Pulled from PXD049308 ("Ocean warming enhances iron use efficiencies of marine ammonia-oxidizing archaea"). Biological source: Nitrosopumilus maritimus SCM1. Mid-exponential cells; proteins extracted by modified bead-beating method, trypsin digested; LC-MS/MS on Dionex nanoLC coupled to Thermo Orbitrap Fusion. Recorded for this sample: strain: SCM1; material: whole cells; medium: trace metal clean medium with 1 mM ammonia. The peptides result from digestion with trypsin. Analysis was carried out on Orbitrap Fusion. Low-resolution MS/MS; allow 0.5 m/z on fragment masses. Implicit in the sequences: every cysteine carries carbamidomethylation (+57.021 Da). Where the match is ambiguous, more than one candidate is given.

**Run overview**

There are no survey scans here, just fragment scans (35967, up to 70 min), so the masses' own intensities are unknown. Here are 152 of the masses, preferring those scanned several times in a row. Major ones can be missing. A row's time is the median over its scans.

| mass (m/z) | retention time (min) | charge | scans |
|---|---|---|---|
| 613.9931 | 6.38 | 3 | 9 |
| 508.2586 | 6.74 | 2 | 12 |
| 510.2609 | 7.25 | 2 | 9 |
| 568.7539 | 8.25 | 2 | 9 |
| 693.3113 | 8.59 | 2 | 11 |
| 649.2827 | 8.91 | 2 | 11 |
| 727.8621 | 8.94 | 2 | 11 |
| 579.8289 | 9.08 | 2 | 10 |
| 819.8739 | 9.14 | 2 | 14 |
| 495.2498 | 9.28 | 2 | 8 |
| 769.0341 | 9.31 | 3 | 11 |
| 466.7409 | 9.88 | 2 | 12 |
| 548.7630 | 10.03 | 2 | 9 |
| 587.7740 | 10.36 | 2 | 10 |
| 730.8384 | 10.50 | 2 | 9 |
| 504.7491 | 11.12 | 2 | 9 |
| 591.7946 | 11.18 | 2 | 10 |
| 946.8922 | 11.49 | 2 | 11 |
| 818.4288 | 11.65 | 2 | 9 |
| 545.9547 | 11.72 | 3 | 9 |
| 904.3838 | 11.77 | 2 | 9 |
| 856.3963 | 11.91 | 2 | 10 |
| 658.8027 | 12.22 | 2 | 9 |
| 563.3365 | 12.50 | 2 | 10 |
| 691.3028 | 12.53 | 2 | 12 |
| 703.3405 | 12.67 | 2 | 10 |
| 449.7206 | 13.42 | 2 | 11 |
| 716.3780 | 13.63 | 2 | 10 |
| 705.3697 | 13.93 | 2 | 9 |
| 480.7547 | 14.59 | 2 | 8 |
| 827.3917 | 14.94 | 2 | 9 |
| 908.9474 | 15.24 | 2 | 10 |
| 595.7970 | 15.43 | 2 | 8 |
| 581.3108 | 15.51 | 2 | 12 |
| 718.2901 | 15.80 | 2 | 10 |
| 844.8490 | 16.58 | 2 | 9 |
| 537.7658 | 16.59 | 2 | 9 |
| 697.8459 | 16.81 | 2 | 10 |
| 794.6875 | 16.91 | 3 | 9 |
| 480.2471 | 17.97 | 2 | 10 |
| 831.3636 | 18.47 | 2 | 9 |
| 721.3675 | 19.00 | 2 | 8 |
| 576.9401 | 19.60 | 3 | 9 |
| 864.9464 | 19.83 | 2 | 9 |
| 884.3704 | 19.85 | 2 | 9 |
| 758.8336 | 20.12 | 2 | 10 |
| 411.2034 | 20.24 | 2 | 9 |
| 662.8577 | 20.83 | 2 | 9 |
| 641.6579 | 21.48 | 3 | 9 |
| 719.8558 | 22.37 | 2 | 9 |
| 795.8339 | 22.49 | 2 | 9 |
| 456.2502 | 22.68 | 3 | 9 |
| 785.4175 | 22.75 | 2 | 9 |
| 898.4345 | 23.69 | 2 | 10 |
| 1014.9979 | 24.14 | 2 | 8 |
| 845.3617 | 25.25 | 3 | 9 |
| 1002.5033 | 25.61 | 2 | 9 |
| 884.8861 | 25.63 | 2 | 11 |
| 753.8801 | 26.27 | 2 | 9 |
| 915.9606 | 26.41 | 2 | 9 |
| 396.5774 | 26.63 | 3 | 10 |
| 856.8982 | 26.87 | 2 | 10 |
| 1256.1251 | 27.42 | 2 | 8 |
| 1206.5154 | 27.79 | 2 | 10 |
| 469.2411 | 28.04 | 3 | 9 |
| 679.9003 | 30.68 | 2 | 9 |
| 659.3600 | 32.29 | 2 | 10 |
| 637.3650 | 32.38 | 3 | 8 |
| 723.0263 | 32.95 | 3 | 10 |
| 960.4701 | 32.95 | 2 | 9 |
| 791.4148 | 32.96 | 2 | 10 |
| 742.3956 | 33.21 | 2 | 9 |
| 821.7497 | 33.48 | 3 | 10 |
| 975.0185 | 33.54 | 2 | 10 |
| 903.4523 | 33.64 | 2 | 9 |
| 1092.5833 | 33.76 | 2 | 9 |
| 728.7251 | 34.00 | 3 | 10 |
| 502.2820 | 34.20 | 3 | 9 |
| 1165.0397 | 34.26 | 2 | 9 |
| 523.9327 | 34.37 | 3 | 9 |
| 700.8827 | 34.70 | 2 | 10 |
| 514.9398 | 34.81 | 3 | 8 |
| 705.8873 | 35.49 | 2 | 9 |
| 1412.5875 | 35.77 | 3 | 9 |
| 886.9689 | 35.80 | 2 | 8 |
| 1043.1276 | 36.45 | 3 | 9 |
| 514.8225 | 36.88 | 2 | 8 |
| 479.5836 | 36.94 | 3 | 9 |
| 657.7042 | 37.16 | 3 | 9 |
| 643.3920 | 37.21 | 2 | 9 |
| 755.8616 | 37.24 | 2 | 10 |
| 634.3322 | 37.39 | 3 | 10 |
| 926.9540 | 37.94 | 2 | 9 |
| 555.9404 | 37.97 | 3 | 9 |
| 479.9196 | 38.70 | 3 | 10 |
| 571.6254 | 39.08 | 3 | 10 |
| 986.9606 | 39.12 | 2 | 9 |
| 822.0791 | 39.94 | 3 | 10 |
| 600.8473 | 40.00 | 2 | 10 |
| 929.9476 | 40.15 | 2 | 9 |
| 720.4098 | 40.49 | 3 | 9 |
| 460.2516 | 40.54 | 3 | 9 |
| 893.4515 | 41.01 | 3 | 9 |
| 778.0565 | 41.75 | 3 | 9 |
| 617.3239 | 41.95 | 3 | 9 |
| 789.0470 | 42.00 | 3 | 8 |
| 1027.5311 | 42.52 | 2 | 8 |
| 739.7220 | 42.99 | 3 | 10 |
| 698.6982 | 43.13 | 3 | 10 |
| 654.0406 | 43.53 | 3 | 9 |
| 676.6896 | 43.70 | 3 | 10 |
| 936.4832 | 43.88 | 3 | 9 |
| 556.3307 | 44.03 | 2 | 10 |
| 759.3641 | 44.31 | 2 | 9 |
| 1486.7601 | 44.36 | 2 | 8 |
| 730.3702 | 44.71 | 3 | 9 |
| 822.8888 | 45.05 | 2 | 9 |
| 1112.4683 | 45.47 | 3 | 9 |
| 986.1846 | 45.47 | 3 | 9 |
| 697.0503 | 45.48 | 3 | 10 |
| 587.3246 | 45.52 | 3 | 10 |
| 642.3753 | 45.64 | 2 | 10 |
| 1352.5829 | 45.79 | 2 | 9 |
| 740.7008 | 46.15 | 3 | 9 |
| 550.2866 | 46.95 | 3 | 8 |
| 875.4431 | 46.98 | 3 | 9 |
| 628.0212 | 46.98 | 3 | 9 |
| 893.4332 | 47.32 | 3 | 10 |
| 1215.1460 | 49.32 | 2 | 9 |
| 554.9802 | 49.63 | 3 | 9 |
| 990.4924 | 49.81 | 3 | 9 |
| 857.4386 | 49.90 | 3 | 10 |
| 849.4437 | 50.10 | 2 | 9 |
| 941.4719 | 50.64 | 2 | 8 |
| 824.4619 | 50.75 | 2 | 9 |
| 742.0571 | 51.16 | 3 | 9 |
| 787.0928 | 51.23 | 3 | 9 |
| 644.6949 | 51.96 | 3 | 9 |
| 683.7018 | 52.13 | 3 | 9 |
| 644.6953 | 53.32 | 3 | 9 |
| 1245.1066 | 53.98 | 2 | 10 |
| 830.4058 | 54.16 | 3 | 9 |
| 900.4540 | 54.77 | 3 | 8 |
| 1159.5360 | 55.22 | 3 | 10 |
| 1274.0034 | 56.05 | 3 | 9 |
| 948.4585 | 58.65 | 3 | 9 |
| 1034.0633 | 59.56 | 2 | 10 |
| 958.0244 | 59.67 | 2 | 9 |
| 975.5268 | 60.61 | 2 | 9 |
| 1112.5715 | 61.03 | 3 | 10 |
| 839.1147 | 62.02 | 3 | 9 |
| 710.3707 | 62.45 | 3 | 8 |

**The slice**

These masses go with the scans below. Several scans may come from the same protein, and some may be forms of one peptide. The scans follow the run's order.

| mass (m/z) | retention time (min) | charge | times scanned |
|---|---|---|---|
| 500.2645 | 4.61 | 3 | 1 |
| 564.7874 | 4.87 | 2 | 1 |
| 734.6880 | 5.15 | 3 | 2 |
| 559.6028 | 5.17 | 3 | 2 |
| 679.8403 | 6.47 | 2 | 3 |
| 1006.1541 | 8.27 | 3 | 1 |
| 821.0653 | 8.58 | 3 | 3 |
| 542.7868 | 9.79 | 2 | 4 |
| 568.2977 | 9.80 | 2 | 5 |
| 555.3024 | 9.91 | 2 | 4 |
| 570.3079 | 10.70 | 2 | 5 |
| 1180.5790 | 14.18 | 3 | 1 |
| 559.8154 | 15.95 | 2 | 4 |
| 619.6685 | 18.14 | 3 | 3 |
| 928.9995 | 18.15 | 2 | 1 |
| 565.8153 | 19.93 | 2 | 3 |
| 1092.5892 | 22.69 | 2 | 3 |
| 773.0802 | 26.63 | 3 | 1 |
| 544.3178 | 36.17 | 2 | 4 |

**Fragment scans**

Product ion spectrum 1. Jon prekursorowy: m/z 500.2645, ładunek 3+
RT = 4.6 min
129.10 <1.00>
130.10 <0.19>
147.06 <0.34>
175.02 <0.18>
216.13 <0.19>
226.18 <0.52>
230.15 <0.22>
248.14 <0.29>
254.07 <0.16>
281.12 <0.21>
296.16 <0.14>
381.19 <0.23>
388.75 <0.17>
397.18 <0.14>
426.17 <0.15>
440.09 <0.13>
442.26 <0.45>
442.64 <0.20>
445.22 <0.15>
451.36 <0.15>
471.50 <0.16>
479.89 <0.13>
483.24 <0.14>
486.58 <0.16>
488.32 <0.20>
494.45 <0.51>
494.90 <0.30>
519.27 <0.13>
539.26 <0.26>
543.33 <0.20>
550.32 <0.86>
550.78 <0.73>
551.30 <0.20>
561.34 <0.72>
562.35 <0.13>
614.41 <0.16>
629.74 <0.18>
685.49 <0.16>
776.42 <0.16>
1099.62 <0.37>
Annotated peaks: y1-H2O at 129.10, y1 at 147.06, b2 at 175.02, y2-H2O at 230.15, y2 at 248.14, b3-H2O at 254.07, y5++ at 281.12, y7++ at 388.75, b8-NH3++ or b8-H2O++ at 397.18, y12+++ at 442.26, y13+++ at 471.50, p-H2O+++ at 494.45, y5-H2O at 543.33, y10++ at 550.32, y5 at 561.34, y5 isotope at 562.35, y11++ at 614.41, y7 at 776.42, y10 at 1099.62
Top hit: SSPKPPESKPSETK (secure)

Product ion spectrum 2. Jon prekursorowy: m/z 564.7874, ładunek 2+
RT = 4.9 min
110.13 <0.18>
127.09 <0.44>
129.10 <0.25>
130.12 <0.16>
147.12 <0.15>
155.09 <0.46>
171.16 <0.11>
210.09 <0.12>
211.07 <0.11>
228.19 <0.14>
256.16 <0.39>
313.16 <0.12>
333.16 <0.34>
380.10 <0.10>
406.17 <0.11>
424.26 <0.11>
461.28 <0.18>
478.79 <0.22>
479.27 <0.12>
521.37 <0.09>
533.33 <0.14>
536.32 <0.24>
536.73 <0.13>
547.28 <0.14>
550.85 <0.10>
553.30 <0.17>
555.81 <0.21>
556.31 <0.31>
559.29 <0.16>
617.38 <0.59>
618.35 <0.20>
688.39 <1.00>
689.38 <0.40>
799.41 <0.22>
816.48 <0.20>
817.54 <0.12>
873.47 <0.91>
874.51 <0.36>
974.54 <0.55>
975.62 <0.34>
Annotated peaks: a2 at 127.09, y1-H2O at 129.10, y1 at 147.12, b2 at 155.09, a3 at 228.19, b3 at 256.16, b4 at 313.16, y3 at 333.16, b5-NH3 at 424.26, y4 at 461.28, y10-H2O++ at 478.79, y11++ at 536.32, p-H2O++ at 555.81, y6 at 617.38, y6 isotope at 618.35, y7 at 688.39, y7 isotope at 689.38, y8-NH3 at 799.41, y8 at 816.48, y8 isotope at 817.54, y9 at 873.47, y9 isotope at 874.51, y10 at 974.54, y10 isotope at 975.62
Top hit: GPTGQAGVQGEK (secure)

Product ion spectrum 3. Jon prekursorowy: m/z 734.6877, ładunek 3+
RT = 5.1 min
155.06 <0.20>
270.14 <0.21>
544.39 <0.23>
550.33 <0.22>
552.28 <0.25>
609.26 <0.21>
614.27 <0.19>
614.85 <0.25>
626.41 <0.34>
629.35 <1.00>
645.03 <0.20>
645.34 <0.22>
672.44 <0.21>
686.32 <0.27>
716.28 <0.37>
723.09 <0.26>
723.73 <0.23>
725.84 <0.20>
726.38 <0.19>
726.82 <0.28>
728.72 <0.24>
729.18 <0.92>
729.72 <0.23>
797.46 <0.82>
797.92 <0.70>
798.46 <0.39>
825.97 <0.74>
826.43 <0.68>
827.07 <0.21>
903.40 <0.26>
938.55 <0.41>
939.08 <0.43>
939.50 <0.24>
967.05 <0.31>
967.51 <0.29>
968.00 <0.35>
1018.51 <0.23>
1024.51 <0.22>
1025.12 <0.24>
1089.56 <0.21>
Annotated peaks: b2 at 155.06, b3 at 270.14, y6 at 544.39, y12++ at 550.33, b6 or b12++ at 552.28, b7 at 609.26, y13++ at 614.27, y20+++ at 626.41, b14++ at 629.35, y21+++ at 645.34, y7 at 672.44, b23+++ at 686.32, p-H2O+++ at 728.72, y17++ at 797.46, y18++ at 825.97, y20++ at 938.55, y21++ at 967.05, y22++ or y11-H2O at 1024.51
Top hit: GPDGPQGPPGDKGPTGDKGPAGDK (probable)

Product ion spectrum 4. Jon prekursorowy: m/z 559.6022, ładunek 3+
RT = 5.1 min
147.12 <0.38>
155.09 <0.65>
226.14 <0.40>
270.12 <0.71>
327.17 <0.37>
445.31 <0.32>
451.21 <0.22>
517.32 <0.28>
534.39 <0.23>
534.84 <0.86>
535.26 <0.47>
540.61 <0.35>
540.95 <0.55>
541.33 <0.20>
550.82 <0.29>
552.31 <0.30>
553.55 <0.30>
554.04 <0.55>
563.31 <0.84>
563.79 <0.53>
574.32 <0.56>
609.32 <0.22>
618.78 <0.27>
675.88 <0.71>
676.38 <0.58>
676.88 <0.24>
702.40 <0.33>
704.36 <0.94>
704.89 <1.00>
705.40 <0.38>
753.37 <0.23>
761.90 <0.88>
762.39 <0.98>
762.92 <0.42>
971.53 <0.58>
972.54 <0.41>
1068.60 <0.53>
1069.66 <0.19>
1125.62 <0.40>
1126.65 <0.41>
Compared with scan 3, this peptide measures about 525.26 Da lighter. Recurring here: that scan's b2, b3 and b7. Shifted by that mass, divided by the ion's charge: that scan's y7 to 147.12 (y1 here), y17++ to 534.84 (y11++ here), y18++ to 563.31 (y12++ here), y20++ to 675.88 (y14++ here), y20+++ to 451.21 (y14+++ here).
Annotated peaks: y1 at 147.12, b2 at 155.09, b3 at 270.12, b4 at 327.17, y14+++ at 451.21, y5 at 517.32, y11++ at 534.84, y17+++ at 540.95, b6 or b12++ at 552.31, p-H2O+++ at 553.55, y12++ at 563.31, y6 at 574.32, b7 at 609.32, y13-NH3++ or y13-H2O++ at 618.78, y14++ at 675.88, y7 at 702.40, y15++ at 704.36, y16++ at 761.90, y10 at 971.53, y10 isotope at 972.54, y11 at 1068.60, y11 isotope at 1069.66, y12 at 1125.62
Top hit: GPDGPQGPPGDKGPTGDK (secure)

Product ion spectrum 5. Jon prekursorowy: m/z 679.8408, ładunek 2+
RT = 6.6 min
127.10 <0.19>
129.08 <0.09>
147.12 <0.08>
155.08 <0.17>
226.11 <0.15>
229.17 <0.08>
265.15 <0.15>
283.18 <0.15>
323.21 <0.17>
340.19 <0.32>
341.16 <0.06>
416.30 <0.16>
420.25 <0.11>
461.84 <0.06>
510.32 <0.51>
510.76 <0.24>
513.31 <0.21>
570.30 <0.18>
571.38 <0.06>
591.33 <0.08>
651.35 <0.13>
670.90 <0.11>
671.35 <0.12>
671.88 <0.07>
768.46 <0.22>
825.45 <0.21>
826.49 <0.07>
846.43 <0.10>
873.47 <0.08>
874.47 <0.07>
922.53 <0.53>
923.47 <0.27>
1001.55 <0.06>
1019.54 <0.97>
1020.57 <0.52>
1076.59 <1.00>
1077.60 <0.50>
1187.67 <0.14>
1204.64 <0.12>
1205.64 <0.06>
Annotated peaks: a2 at 127.10, y1-H2O at 129.08, y1 at 147.12, b2 at 155.08, b3-H2O at 265.15, b3 at 283.18, b4-NH3 at 323.21, b4 at 340.19, y4 at 416.30, b5-NH3 at 420.25, y10++ at 461.84, y11++ at 510.32, y5 at 513.31, y6 at 570.30, y6 isotope at 571.38, b7 at 591.33, y14++ at 651.35, p-H2O++ at 670.90, y8 at 768.46, y9 at 825.45, y9 isotope at 826.49, b10 at 846.43, y10 at 922.53, y10 isotope at 923.47, y11-H2O at 1001.55, y11 at 1019.54, y11 isotope at 1020.57, y12 at 1076.59, y12 isotope at 1077.60, y13-NH3 at 1187.67, y13 at 1204.64, y13 isotope at 1205.64
Top hit: GPQGPPGPTGPPGDK (secure)

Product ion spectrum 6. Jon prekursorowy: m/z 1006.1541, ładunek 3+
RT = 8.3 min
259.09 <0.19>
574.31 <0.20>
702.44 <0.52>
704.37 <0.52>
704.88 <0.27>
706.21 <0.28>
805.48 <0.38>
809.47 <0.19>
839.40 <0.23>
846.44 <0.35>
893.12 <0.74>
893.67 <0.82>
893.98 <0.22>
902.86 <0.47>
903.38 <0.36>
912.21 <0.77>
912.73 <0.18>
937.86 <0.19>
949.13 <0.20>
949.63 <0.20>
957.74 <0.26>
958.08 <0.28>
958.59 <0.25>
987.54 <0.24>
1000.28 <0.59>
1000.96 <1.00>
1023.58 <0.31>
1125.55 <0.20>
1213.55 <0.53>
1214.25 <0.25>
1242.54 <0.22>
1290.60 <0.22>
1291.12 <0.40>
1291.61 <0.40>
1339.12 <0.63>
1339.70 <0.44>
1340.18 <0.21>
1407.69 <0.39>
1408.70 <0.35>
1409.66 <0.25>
Against scan 4, this peptide measures about 1339.66 Da heavier. Recurring here: that scan's y6, y7, y12 and y15++. Shifted by that mass, divided by the ion's charge: scan 4's y17+++ to 987.54 (y32+++ here).
Annotated peaks: y5++ at 259.09, y6 at 574.31, y7 at 702.44, y15++ at 704.37, b18++ at 805.48, b10 at 846.44, y29+++ at 893.12, y19++ at 902.86, y30+++ at 912.21, b21-H2O++ or b21-NH3++ at 937.86, b32+++ at 957.74, y32+++ at 987.54, p-H2O+++ at 1000.28, b23++ at 1023.58, y12 at 1125.55, y26++ at 1213.55, y27++ at 1242.54, y28++ at 1291.12, y29++ at 1339.12, y15 at 1407.69, y15 isotope at 1408.70
Top hit: GPQGPPGPTGPPGDKGPDGPQGPPGDKGPTGDK (probable)

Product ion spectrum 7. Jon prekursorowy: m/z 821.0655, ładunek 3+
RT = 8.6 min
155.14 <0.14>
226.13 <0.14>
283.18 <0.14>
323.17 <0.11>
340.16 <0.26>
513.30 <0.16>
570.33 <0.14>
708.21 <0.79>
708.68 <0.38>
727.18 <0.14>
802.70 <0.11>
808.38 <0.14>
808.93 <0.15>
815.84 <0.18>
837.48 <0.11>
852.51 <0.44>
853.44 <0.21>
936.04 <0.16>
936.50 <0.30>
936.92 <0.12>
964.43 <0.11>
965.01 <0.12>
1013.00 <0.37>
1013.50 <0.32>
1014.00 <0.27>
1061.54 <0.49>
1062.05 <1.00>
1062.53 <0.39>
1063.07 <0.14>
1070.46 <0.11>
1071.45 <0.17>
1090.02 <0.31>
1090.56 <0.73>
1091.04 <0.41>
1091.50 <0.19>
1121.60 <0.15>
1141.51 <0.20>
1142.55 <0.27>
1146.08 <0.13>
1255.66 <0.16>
Compared with scan 6, this peptide measures about 555.27 Da lighter. Shifted by that mass, divided by the ion's charge: that scan's y12 to 570.33 (y6 here), y15 to 852.51 (y9 here), y26++ to 936.04 (y20++ here), y27++ to 964.43 (y21++ here), y28++ to 1013.00 (y22++ here).
Annotated peaks: b2 at 155.14, b3 at 283.18, b4-NH3 at 323.17, b4 at 340.16, y5 at 513.30, y6 at 570.33, y23+++ at 708.21, y24+++ at 727.18, y17++ at 808.38, y9 at 852.51, y9 isotope at 853.44, y20++ at 936.04, y21++ at 964.43, y22++ at 1013.00, y23++ at 1061.54, y24++ at 1090.02, y12 at 1121.60
Top hit: GPQGPPGPTGPPGDKGPDGPQGPPGDK (probable)

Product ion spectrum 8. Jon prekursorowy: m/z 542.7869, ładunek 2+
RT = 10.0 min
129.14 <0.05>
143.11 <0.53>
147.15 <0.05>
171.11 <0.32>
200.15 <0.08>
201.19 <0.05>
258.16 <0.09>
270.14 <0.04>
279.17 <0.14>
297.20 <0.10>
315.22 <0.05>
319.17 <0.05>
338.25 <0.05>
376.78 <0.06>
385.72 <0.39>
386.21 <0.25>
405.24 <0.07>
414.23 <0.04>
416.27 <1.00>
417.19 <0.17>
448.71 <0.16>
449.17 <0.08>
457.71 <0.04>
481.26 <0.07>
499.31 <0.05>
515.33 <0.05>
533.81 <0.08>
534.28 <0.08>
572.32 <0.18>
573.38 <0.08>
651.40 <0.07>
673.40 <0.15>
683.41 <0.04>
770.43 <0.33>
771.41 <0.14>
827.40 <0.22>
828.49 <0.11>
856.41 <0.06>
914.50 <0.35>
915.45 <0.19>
Annotated peaks: y1-H2O at 129.14, a2 at 143.11, y1 at 147.15, b2 at 171.11, b3 at 258.16, b4-H2O at 297.20, b4 at 315.22, y3 at 319.17, y8-H2O++ at 376.78, y8++ at 385.72, y9-H2O++ at 405.24, y9++ at 414.23, y4 at 416.27, y4 isotope at 417.19, y10-H2O++ at 448.71, y10++ at 457.71, y5 at 515.33, p-H2O++ at 533.81, y6 at 572.32, y6 isotope at 573.38, b8-H2O at 651.40, y7 at 673.40, y8 at 770.43, y8 isotope at 771.41, y9 at 827.40, y9 isotope at 828.49, y10 at 914.50, y10 isotope at 915.45
Top hit: GLSGPTGVPGDK (secure)

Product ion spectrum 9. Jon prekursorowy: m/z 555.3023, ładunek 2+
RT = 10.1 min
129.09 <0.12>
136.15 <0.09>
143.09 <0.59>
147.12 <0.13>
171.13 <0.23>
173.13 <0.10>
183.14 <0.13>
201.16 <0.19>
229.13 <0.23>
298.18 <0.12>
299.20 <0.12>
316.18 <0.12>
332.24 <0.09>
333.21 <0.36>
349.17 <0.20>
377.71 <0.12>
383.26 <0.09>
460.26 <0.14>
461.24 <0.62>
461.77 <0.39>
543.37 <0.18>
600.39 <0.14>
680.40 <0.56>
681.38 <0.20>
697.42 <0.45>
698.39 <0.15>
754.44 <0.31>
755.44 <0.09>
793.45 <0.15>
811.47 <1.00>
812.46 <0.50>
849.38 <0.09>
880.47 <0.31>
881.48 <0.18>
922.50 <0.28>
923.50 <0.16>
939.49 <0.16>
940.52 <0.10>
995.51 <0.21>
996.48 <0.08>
Annotated peaks: y1-H2O at 129.09, a2 at 143.09, y1 at 147.12, b2 at 171.13, b3 at 299.20, y3-NH3 at 316.18, y3 at 333.21, y7++ at 349.17, y8++ at 377.71, y5 at 543.37, y6 at 600.39, y7-NH3 at 680.40, y7-NH3 isotope at 681.38, y7 at 697.42, y7 isotope at 698.39, y8 at 754.44, y8 isotope at 755.44, y9-H2O at 793.45, y9 at 811.47, y9 isotope at 812.46, y10-NH3 at 922.50, y10-NH3 isotope at 923.50, y10 at 939.49, y10 isotope at 940.52
Top hit: GIQGGPGPIGEK (secure)

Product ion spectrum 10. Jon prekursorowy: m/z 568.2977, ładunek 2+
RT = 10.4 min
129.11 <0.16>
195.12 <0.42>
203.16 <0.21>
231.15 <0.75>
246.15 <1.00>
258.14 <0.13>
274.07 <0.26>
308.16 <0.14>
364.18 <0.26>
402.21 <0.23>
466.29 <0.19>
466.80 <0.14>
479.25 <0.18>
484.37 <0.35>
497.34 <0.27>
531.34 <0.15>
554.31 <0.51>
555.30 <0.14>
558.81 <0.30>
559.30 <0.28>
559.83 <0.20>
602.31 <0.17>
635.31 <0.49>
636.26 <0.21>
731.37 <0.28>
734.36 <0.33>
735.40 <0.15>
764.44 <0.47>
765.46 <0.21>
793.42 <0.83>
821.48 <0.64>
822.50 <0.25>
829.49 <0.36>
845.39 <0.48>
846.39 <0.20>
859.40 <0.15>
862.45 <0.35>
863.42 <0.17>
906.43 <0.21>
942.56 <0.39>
Annotated peaks: y5-H2O at 479.25, y5 at 497.34, y6 at 554.31, y6 isotope at 555.30, p-H2O++ at 558.81, y8 at 764.44, y8 isotope at 765.46, y9 at 821.48, y9 isotope at 822.50
Top hit: GEQGPLGPAGPR (probable)

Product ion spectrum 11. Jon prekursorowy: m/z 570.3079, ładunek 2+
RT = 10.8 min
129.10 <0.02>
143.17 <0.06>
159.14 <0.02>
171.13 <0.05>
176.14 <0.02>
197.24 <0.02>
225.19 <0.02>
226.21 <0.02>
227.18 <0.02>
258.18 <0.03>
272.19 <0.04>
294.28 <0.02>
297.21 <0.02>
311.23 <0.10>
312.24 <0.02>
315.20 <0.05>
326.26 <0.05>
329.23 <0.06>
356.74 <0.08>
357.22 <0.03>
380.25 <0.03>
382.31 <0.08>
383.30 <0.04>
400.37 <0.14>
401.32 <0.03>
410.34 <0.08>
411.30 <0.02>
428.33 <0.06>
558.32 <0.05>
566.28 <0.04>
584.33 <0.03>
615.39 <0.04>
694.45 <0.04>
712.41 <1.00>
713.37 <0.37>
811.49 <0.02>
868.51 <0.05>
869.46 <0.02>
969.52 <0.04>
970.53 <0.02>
Annotated peaks: y1-H2O at 129.10, a2 at 143.17, b2 at 171.13, y2-H2O at 258.18, b3 at 272.19, b4-H2O at 311.23, y3-H2O at 315.20, b4 at 329.23, y7++ at 356.74, a5 at 400.37, b5-H2O at 410.34, b5 at 428.33, y5 at 558.32, y6 at 615.39, y7-H2O at 694.45, y7 at 712.41, y7 isotope at 713.37, y8 at 811.49, y9 at 868.51, y9 isotope at 869.46, y10 at 969.52, y10 isotope at 970.53
Top hit: GLTGVPGPQGEK (secure)

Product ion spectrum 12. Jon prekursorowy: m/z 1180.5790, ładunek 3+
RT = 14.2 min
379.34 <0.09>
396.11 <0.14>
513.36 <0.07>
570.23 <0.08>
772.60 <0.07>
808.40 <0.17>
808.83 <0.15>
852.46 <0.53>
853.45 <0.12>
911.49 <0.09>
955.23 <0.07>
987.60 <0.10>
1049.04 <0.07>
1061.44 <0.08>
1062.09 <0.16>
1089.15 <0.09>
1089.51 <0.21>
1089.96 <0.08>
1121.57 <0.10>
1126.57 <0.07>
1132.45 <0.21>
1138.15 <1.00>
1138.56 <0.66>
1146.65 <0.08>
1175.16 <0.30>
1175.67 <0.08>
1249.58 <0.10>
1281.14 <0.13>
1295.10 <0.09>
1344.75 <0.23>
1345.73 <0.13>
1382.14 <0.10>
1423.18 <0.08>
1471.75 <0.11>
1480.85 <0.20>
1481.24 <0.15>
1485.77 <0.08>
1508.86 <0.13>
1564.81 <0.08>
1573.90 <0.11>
Against scan 7, this peptide measures about 1078.54 Da heavier. The peaks in common include scan 7's y5, y6, y9 and y12.
Annotated peaks: b5 at 396.11, y5 at 513.36, y6 at 570.23, y17++ or a10 at 808.40, y9 at 852.46, y9 isotope at 853.45, y34+++ at 1049.04, y12 at 1121.57, y37+++ at 1138.15, y13 at 1249.58, y28++ at 1295.10, b30++ or b15-NH3 at 1344.75, y31-NH3++ or y31-H2O++ at 1423.18, b33++ at 1485.77, y33++ at 1508.86
Top hit: GAPGLQGPTGDKGPQGPPGPTGPPGDKGPDGPQGPPGDK (probable)

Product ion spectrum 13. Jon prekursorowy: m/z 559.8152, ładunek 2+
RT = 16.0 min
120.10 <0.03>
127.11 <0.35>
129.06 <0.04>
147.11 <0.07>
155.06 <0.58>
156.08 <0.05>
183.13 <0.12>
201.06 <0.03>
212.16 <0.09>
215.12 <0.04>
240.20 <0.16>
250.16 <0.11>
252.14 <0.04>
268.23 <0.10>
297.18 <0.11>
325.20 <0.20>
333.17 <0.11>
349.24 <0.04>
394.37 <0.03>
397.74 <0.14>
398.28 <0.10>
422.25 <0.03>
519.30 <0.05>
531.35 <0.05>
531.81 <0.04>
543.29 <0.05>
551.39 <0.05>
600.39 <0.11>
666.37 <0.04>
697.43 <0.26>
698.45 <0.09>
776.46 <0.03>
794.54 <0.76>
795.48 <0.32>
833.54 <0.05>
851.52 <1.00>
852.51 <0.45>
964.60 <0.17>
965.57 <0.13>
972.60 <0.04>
Annotated peaks: a2 at 127.11, y1-H2O at 129.06, y1 at 147.11, b2 at 155.06, a3 at 240.20, b3-H2O at 250.16, b3 at 268.23, a4 at 297.18, b4 at 325.20, y3 at 333.17, y7++ at 349.24, a5 at 394.37, y8++ at 397.74, b5 at 422.25, b6 at 519.30, y11++ at 531.35, y5 at 543.29, y6 at 600.39, y7 at 697.43, y7 isotope at 698.45, y8-H2O at 776.46, y8 at 794.54, y8 isotope at 795.48, y9-H2O at 833.54, y9 at 851.52, y9 isotope at 852.51, y10 at 964.60, y10 isotope at 965.57, b11 at 972.60
Top hit: GPIGPPGPIGEK (secure)

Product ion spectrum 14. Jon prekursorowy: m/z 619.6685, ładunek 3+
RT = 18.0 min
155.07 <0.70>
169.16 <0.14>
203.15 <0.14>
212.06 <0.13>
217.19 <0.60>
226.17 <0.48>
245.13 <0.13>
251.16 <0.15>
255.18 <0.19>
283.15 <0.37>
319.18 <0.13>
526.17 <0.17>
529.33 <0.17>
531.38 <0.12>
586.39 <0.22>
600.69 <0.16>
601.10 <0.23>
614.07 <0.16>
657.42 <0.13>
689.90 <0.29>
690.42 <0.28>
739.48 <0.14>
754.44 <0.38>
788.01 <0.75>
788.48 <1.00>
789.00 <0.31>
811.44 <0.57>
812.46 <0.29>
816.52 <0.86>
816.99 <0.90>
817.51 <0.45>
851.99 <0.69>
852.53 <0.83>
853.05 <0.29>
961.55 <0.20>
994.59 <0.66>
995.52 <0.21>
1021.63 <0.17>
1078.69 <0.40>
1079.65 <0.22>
Annotated peaks: b2 at 155.07, b3 at 226.17, y2-NH3 at 245.13, a4 at 255.18, b4 at 283.15, y3 at 319.18, y5 at 529.33, y6 at 586.39, b14++ at 601.10, p-H2O+++ at 614.07, y7 at 657.42, y15++ at 689.90, y16++ at 739.48, y8 at 754.44, y17++ at 788.01, y9 at 811.44, y9 isotope at 812.46, y18++ at 816.52, y19++ at 851.99, y11 at 1021.63, y12 at 1078.69, y12 isotope at 1079.65
Top hit: GPAGPVGDKGPIGPAGPLGDK (secure)

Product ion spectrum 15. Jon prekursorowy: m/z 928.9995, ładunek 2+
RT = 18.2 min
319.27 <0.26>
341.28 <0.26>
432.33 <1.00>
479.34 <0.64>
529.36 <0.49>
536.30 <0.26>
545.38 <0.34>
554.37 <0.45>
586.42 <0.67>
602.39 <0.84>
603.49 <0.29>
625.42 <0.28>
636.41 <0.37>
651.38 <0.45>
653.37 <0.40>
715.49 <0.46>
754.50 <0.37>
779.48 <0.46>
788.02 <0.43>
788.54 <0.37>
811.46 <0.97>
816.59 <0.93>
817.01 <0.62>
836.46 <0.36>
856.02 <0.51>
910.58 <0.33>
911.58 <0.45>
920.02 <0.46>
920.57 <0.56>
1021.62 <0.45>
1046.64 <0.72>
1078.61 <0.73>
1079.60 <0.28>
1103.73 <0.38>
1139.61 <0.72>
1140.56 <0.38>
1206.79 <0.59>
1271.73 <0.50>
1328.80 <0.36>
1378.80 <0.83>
Same neutral mass as scan 14, in a different charge state and at about the same time. Recurring here: scan 14's y5, y6, y8, y9, y11, y12, y17++ and y18++.
Annotated peaks: y3 at 319.27, y4 at 432.33, b6 at 479.34, y5 at 529.36, b7 at 536.30, y6 at 586.42, b15++ at 636.41, b8 at 651.38, y8 at 754.50, b9 at 779.48, y17++ at 788.02, y9 at 811.46, y18++ at 816.59, b10 at 836.46, b20++ at 856.02, p-H2O++ at 920.02, y11 at 1021.62, b12 at 1046.64, y12 at 1078.61, y12 isotope at 1079.60, b13 at 1103.73, y13 at 1206.79, b15 at 1271.73, b16 at 1328.80, y15 at 1378.80
Top hit: GPAGPVGDKGPIGPAGPLGDK (secure)

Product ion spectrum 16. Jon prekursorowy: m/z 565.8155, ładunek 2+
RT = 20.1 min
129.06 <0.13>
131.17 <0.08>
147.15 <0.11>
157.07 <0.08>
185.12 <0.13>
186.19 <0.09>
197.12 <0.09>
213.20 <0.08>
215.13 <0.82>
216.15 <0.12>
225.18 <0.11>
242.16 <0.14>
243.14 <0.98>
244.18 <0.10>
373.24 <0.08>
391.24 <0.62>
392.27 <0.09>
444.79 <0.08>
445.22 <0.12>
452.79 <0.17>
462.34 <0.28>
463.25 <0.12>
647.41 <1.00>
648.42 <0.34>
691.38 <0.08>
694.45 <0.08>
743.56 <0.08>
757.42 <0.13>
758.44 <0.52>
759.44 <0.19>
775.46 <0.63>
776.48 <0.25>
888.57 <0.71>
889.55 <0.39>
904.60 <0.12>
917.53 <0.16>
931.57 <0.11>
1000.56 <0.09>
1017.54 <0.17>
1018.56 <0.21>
Annotated peaks: y1-H2O at 129.06, y1 at 147.15, a2 at 215.13, b2-H2O at 225.18, b2 at 243.14, y3-H2O at 373.24, y3 at 391.24, y3 isotope at 392.27, y8++ at 444.79, y4 at 462.34, y6 at 647.41, y6 isotope at 648.42, y7-H2O at 757.42, y7-NH3 at 758.44, y7-NH3 isotope at 759.44, y7 at 775.46, y7 isotope at 776.48, y8 at 888.57, y8 isotope at 889.55, y9-NH3 at 1000.56, y9 at 1017.54
Top hit: LEIQGQAPFK (secure)

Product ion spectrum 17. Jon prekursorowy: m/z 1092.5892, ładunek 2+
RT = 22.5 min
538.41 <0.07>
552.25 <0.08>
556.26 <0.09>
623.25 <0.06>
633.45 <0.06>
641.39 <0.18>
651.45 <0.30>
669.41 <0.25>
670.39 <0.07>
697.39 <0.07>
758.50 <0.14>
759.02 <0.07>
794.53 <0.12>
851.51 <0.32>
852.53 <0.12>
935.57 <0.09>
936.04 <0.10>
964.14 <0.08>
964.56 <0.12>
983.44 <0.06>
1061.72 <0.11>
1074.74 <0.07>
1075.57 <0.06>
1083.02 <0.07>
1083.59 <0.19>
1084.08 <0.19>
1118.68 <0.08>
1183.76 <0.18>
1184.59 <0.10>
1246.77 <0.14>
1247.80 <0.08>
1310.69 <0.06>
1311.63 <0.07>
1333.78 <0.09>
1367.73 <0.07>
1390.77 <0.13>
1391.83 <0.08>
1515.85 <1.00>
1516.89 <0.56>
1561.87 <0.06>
Against scan 13, this peptide measures about 1065.55 Da heavier. Shared peaks include scan 13's y7, y8, y9 and y10. Moved by the same mass: scan 13's b3 to 1333.78 (b15 here), b4 to 1390.77 (b16 here).
Annotated peaks: b7-H2O at 552.25, a8 at 641.39, b8-H2O at 651.45, b8 at 669.41, b8 isotope at 670.39, y7 at 697.39, y16++ at 758.50, y8 at 794.53, y9 at 851.51, y9 isotope at 852.53, y20++ at 935.57, y21++ at 964.14, y10 at 964.56, y11 at 1061.72, p-H2O++ at 1083.59, y12 at 1118.68, y13 at 1246.77, y13 isotope at 1247.80, b15 at 1333.78, b16 at 1390.77, b16 isotope at 1391.83, y16 at 1515.85, y16 isotope at 1516.89
Top hit: GLSGPTGVPGDKGPIGPPGPIGEK (probable)

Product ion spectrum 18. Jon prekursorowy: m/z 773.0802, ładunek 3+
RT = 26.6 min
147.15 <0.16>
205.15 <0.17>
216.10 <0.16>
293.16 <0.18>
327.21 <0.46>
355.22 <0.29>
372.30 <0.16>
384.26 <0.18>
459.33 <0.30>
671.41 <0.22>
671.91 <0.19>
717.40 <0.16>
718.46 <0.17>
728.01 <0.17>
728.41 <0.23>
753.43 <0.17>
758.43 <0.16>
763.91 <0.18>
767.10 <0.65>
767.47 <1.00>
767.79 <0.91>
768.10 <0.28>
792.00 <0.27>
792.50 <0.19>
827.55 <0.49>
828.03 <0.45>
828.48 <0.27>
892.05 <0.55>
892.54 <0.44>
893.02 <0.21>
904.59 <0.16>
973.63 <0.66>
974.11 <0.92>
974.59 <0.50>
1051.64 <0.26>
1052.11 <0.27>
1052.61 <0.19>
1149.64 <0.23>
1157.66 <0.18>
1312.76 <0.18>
Annotated peaks: y1 at 147.15, b2 at 216.10, b4-NH3 at 355.22, b4 at 372.30, y4 at 459.33, y13++ at 671.41, b7-H2O at 717.40, y14++ at 728.41, y7 at 758.43, p-H2O+++ at 767.47, y15++ at 792.00, y16++ at 827.55, y17++ at 892.05, y18++ at 973.63, y20++ at 1051.64, y11 at 1157.66
Top hit: QSGVYEAQIAIVGSRPSDAQIK (secure)

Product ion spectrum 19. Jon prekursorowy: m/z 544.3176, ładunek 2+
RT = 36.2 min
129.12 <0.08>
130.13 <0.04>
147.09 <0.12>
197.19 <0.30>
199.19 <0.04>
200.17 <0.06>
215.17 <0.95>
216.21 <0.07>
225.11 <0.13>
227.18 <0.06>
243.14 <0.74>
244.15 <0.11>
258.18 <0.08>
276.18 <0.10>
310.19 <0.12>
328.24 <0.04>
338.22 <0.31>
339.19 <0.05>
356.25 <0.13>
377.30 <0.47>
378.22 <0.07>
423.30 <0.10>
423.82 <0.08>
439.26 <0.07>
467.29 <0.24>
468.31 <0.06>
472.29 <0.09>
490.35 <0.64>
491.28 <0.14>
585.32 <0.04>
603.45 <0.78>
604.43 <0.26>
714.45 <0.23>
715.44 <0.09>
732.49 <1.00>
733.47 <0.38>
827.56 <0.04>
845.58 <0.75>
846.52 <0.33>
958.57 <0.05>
Annotated peaks: y1-H2O at 129.12, y1 at 147.09, a2 at 215.17, b2-H2O at 225.11, b2 at 243.14, y2-H2O at 258.18, y2 at 276.18, a3 at 328.24, b3-H2O at 338.22, b3 at 356.25, y3 at 377.30, y3 isotope at 378.22, y7++ at 423.30, b4-H2O at 467.29, y4-H2O at 472.29, y4 at 490.35, y4 isotope at 491.28, y5-H2O at 585.32, y5 at 603.45, y5 isotope at 604.43, y6-H2O at 714.45, y6 at 732.49, y6 isotope at 733.47, y7-H2O at 827.56, y7 at 845.58, y7 isotope at 846.52, y8 at 958.57
Top hit: ELLEILTEK (secure)

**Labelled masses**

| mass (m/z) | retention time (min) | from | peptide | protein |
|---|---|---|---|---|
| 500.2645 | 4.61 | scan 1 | SSPKPPESKPSETK | Collagen triple helix repeat (A9A489) |
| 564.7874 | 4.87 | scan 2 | GPTGQAGVQGEK | Collagen triple helix repeat (A9A489) |
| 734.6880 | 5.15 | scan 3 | GPDGPQGPPGDKGPTGDKGPAGDK | Collagen triple helix repeat (A9A489) |
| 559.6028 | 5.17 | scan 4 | GPDGPQGPPGDKGPTGDK | Collagen triple helix repeat (A9A489) |
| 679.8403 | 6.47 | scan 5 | GPQGPPGPTGPPGDK | Collagen triple helix repeat (A9A489) |
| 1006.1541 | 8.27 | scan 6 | GPQGPPGPTGPPGDKGPDGPQGPPGDKGPTGDK | Collagen triple helix repeat (A9A489) |
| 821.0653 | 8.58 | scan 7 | GPQGPPGPTGPPGDKGPDGPQGPPGDK | Collagen triple helix repeat (A9A489) |
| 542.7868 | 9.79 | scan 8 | GLSGPTGVPGDK | Collagen triple helix repeat (A9A489) |
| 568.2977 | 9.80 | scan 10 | GEQGPLGPAGPR | Collagen triple helix repeat (A9A489) |
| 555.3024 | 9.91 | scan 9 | GIQGGPGPIGEK | Collagen triple helix repeat (A9A489) |
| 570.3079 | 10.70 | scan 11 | GLTGVPGPQGEK | Collagen triple helix repeat (A9A489) |
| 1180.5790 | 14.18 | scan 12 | GAPGLQGPTGDKGPQGPPGPTGPPGDKGPDGPQGPPGDK | Collagen triple helix repeat (A9A489) |
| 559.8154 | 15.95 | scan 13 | GPIGPPGPIGEK | Collagen triple helix repeat (A9A489) |
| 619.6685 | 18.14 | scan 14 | GPAGPVGDKGPIGPAGPLGDK | Collagen triple helix repeat (A9A489) |
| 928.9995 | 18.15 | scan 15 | GPAGPVGDKGPIGPAGPLGDK | Collagen triple helix repeat (A9A489) |
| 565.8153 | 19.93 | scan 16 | LEIQGQAPFK | Collagen triple helix repeat (A9A489) |
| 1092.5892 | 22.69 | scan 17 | GLSGPTGVPGDKGPIGPPGPIGEK | Collagen triple helix repeat (A9A489) |
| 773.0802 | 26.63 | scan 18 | QSGVYEAQIAIVGSRPSDAQIK | Collagen triple helix repeat (A9A489) |
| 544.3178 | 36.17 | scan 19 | ELLEILTEK | Collagen triple helix repeat (A9A489) |

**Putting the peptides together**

- Scans 1, 2, 3, 4, 5, 6, 7, 8, 9, 10, 11, 12, 13, 14, 15, 16, 17, 18 and 19: 18 peptides of Collagen triple helix repeat (Nmar_0682, A9A489). These scans cover residues 7-38, 104-117, 146-196, 302-370, 395-406, 482-493 and 518-526 of its 542 residues.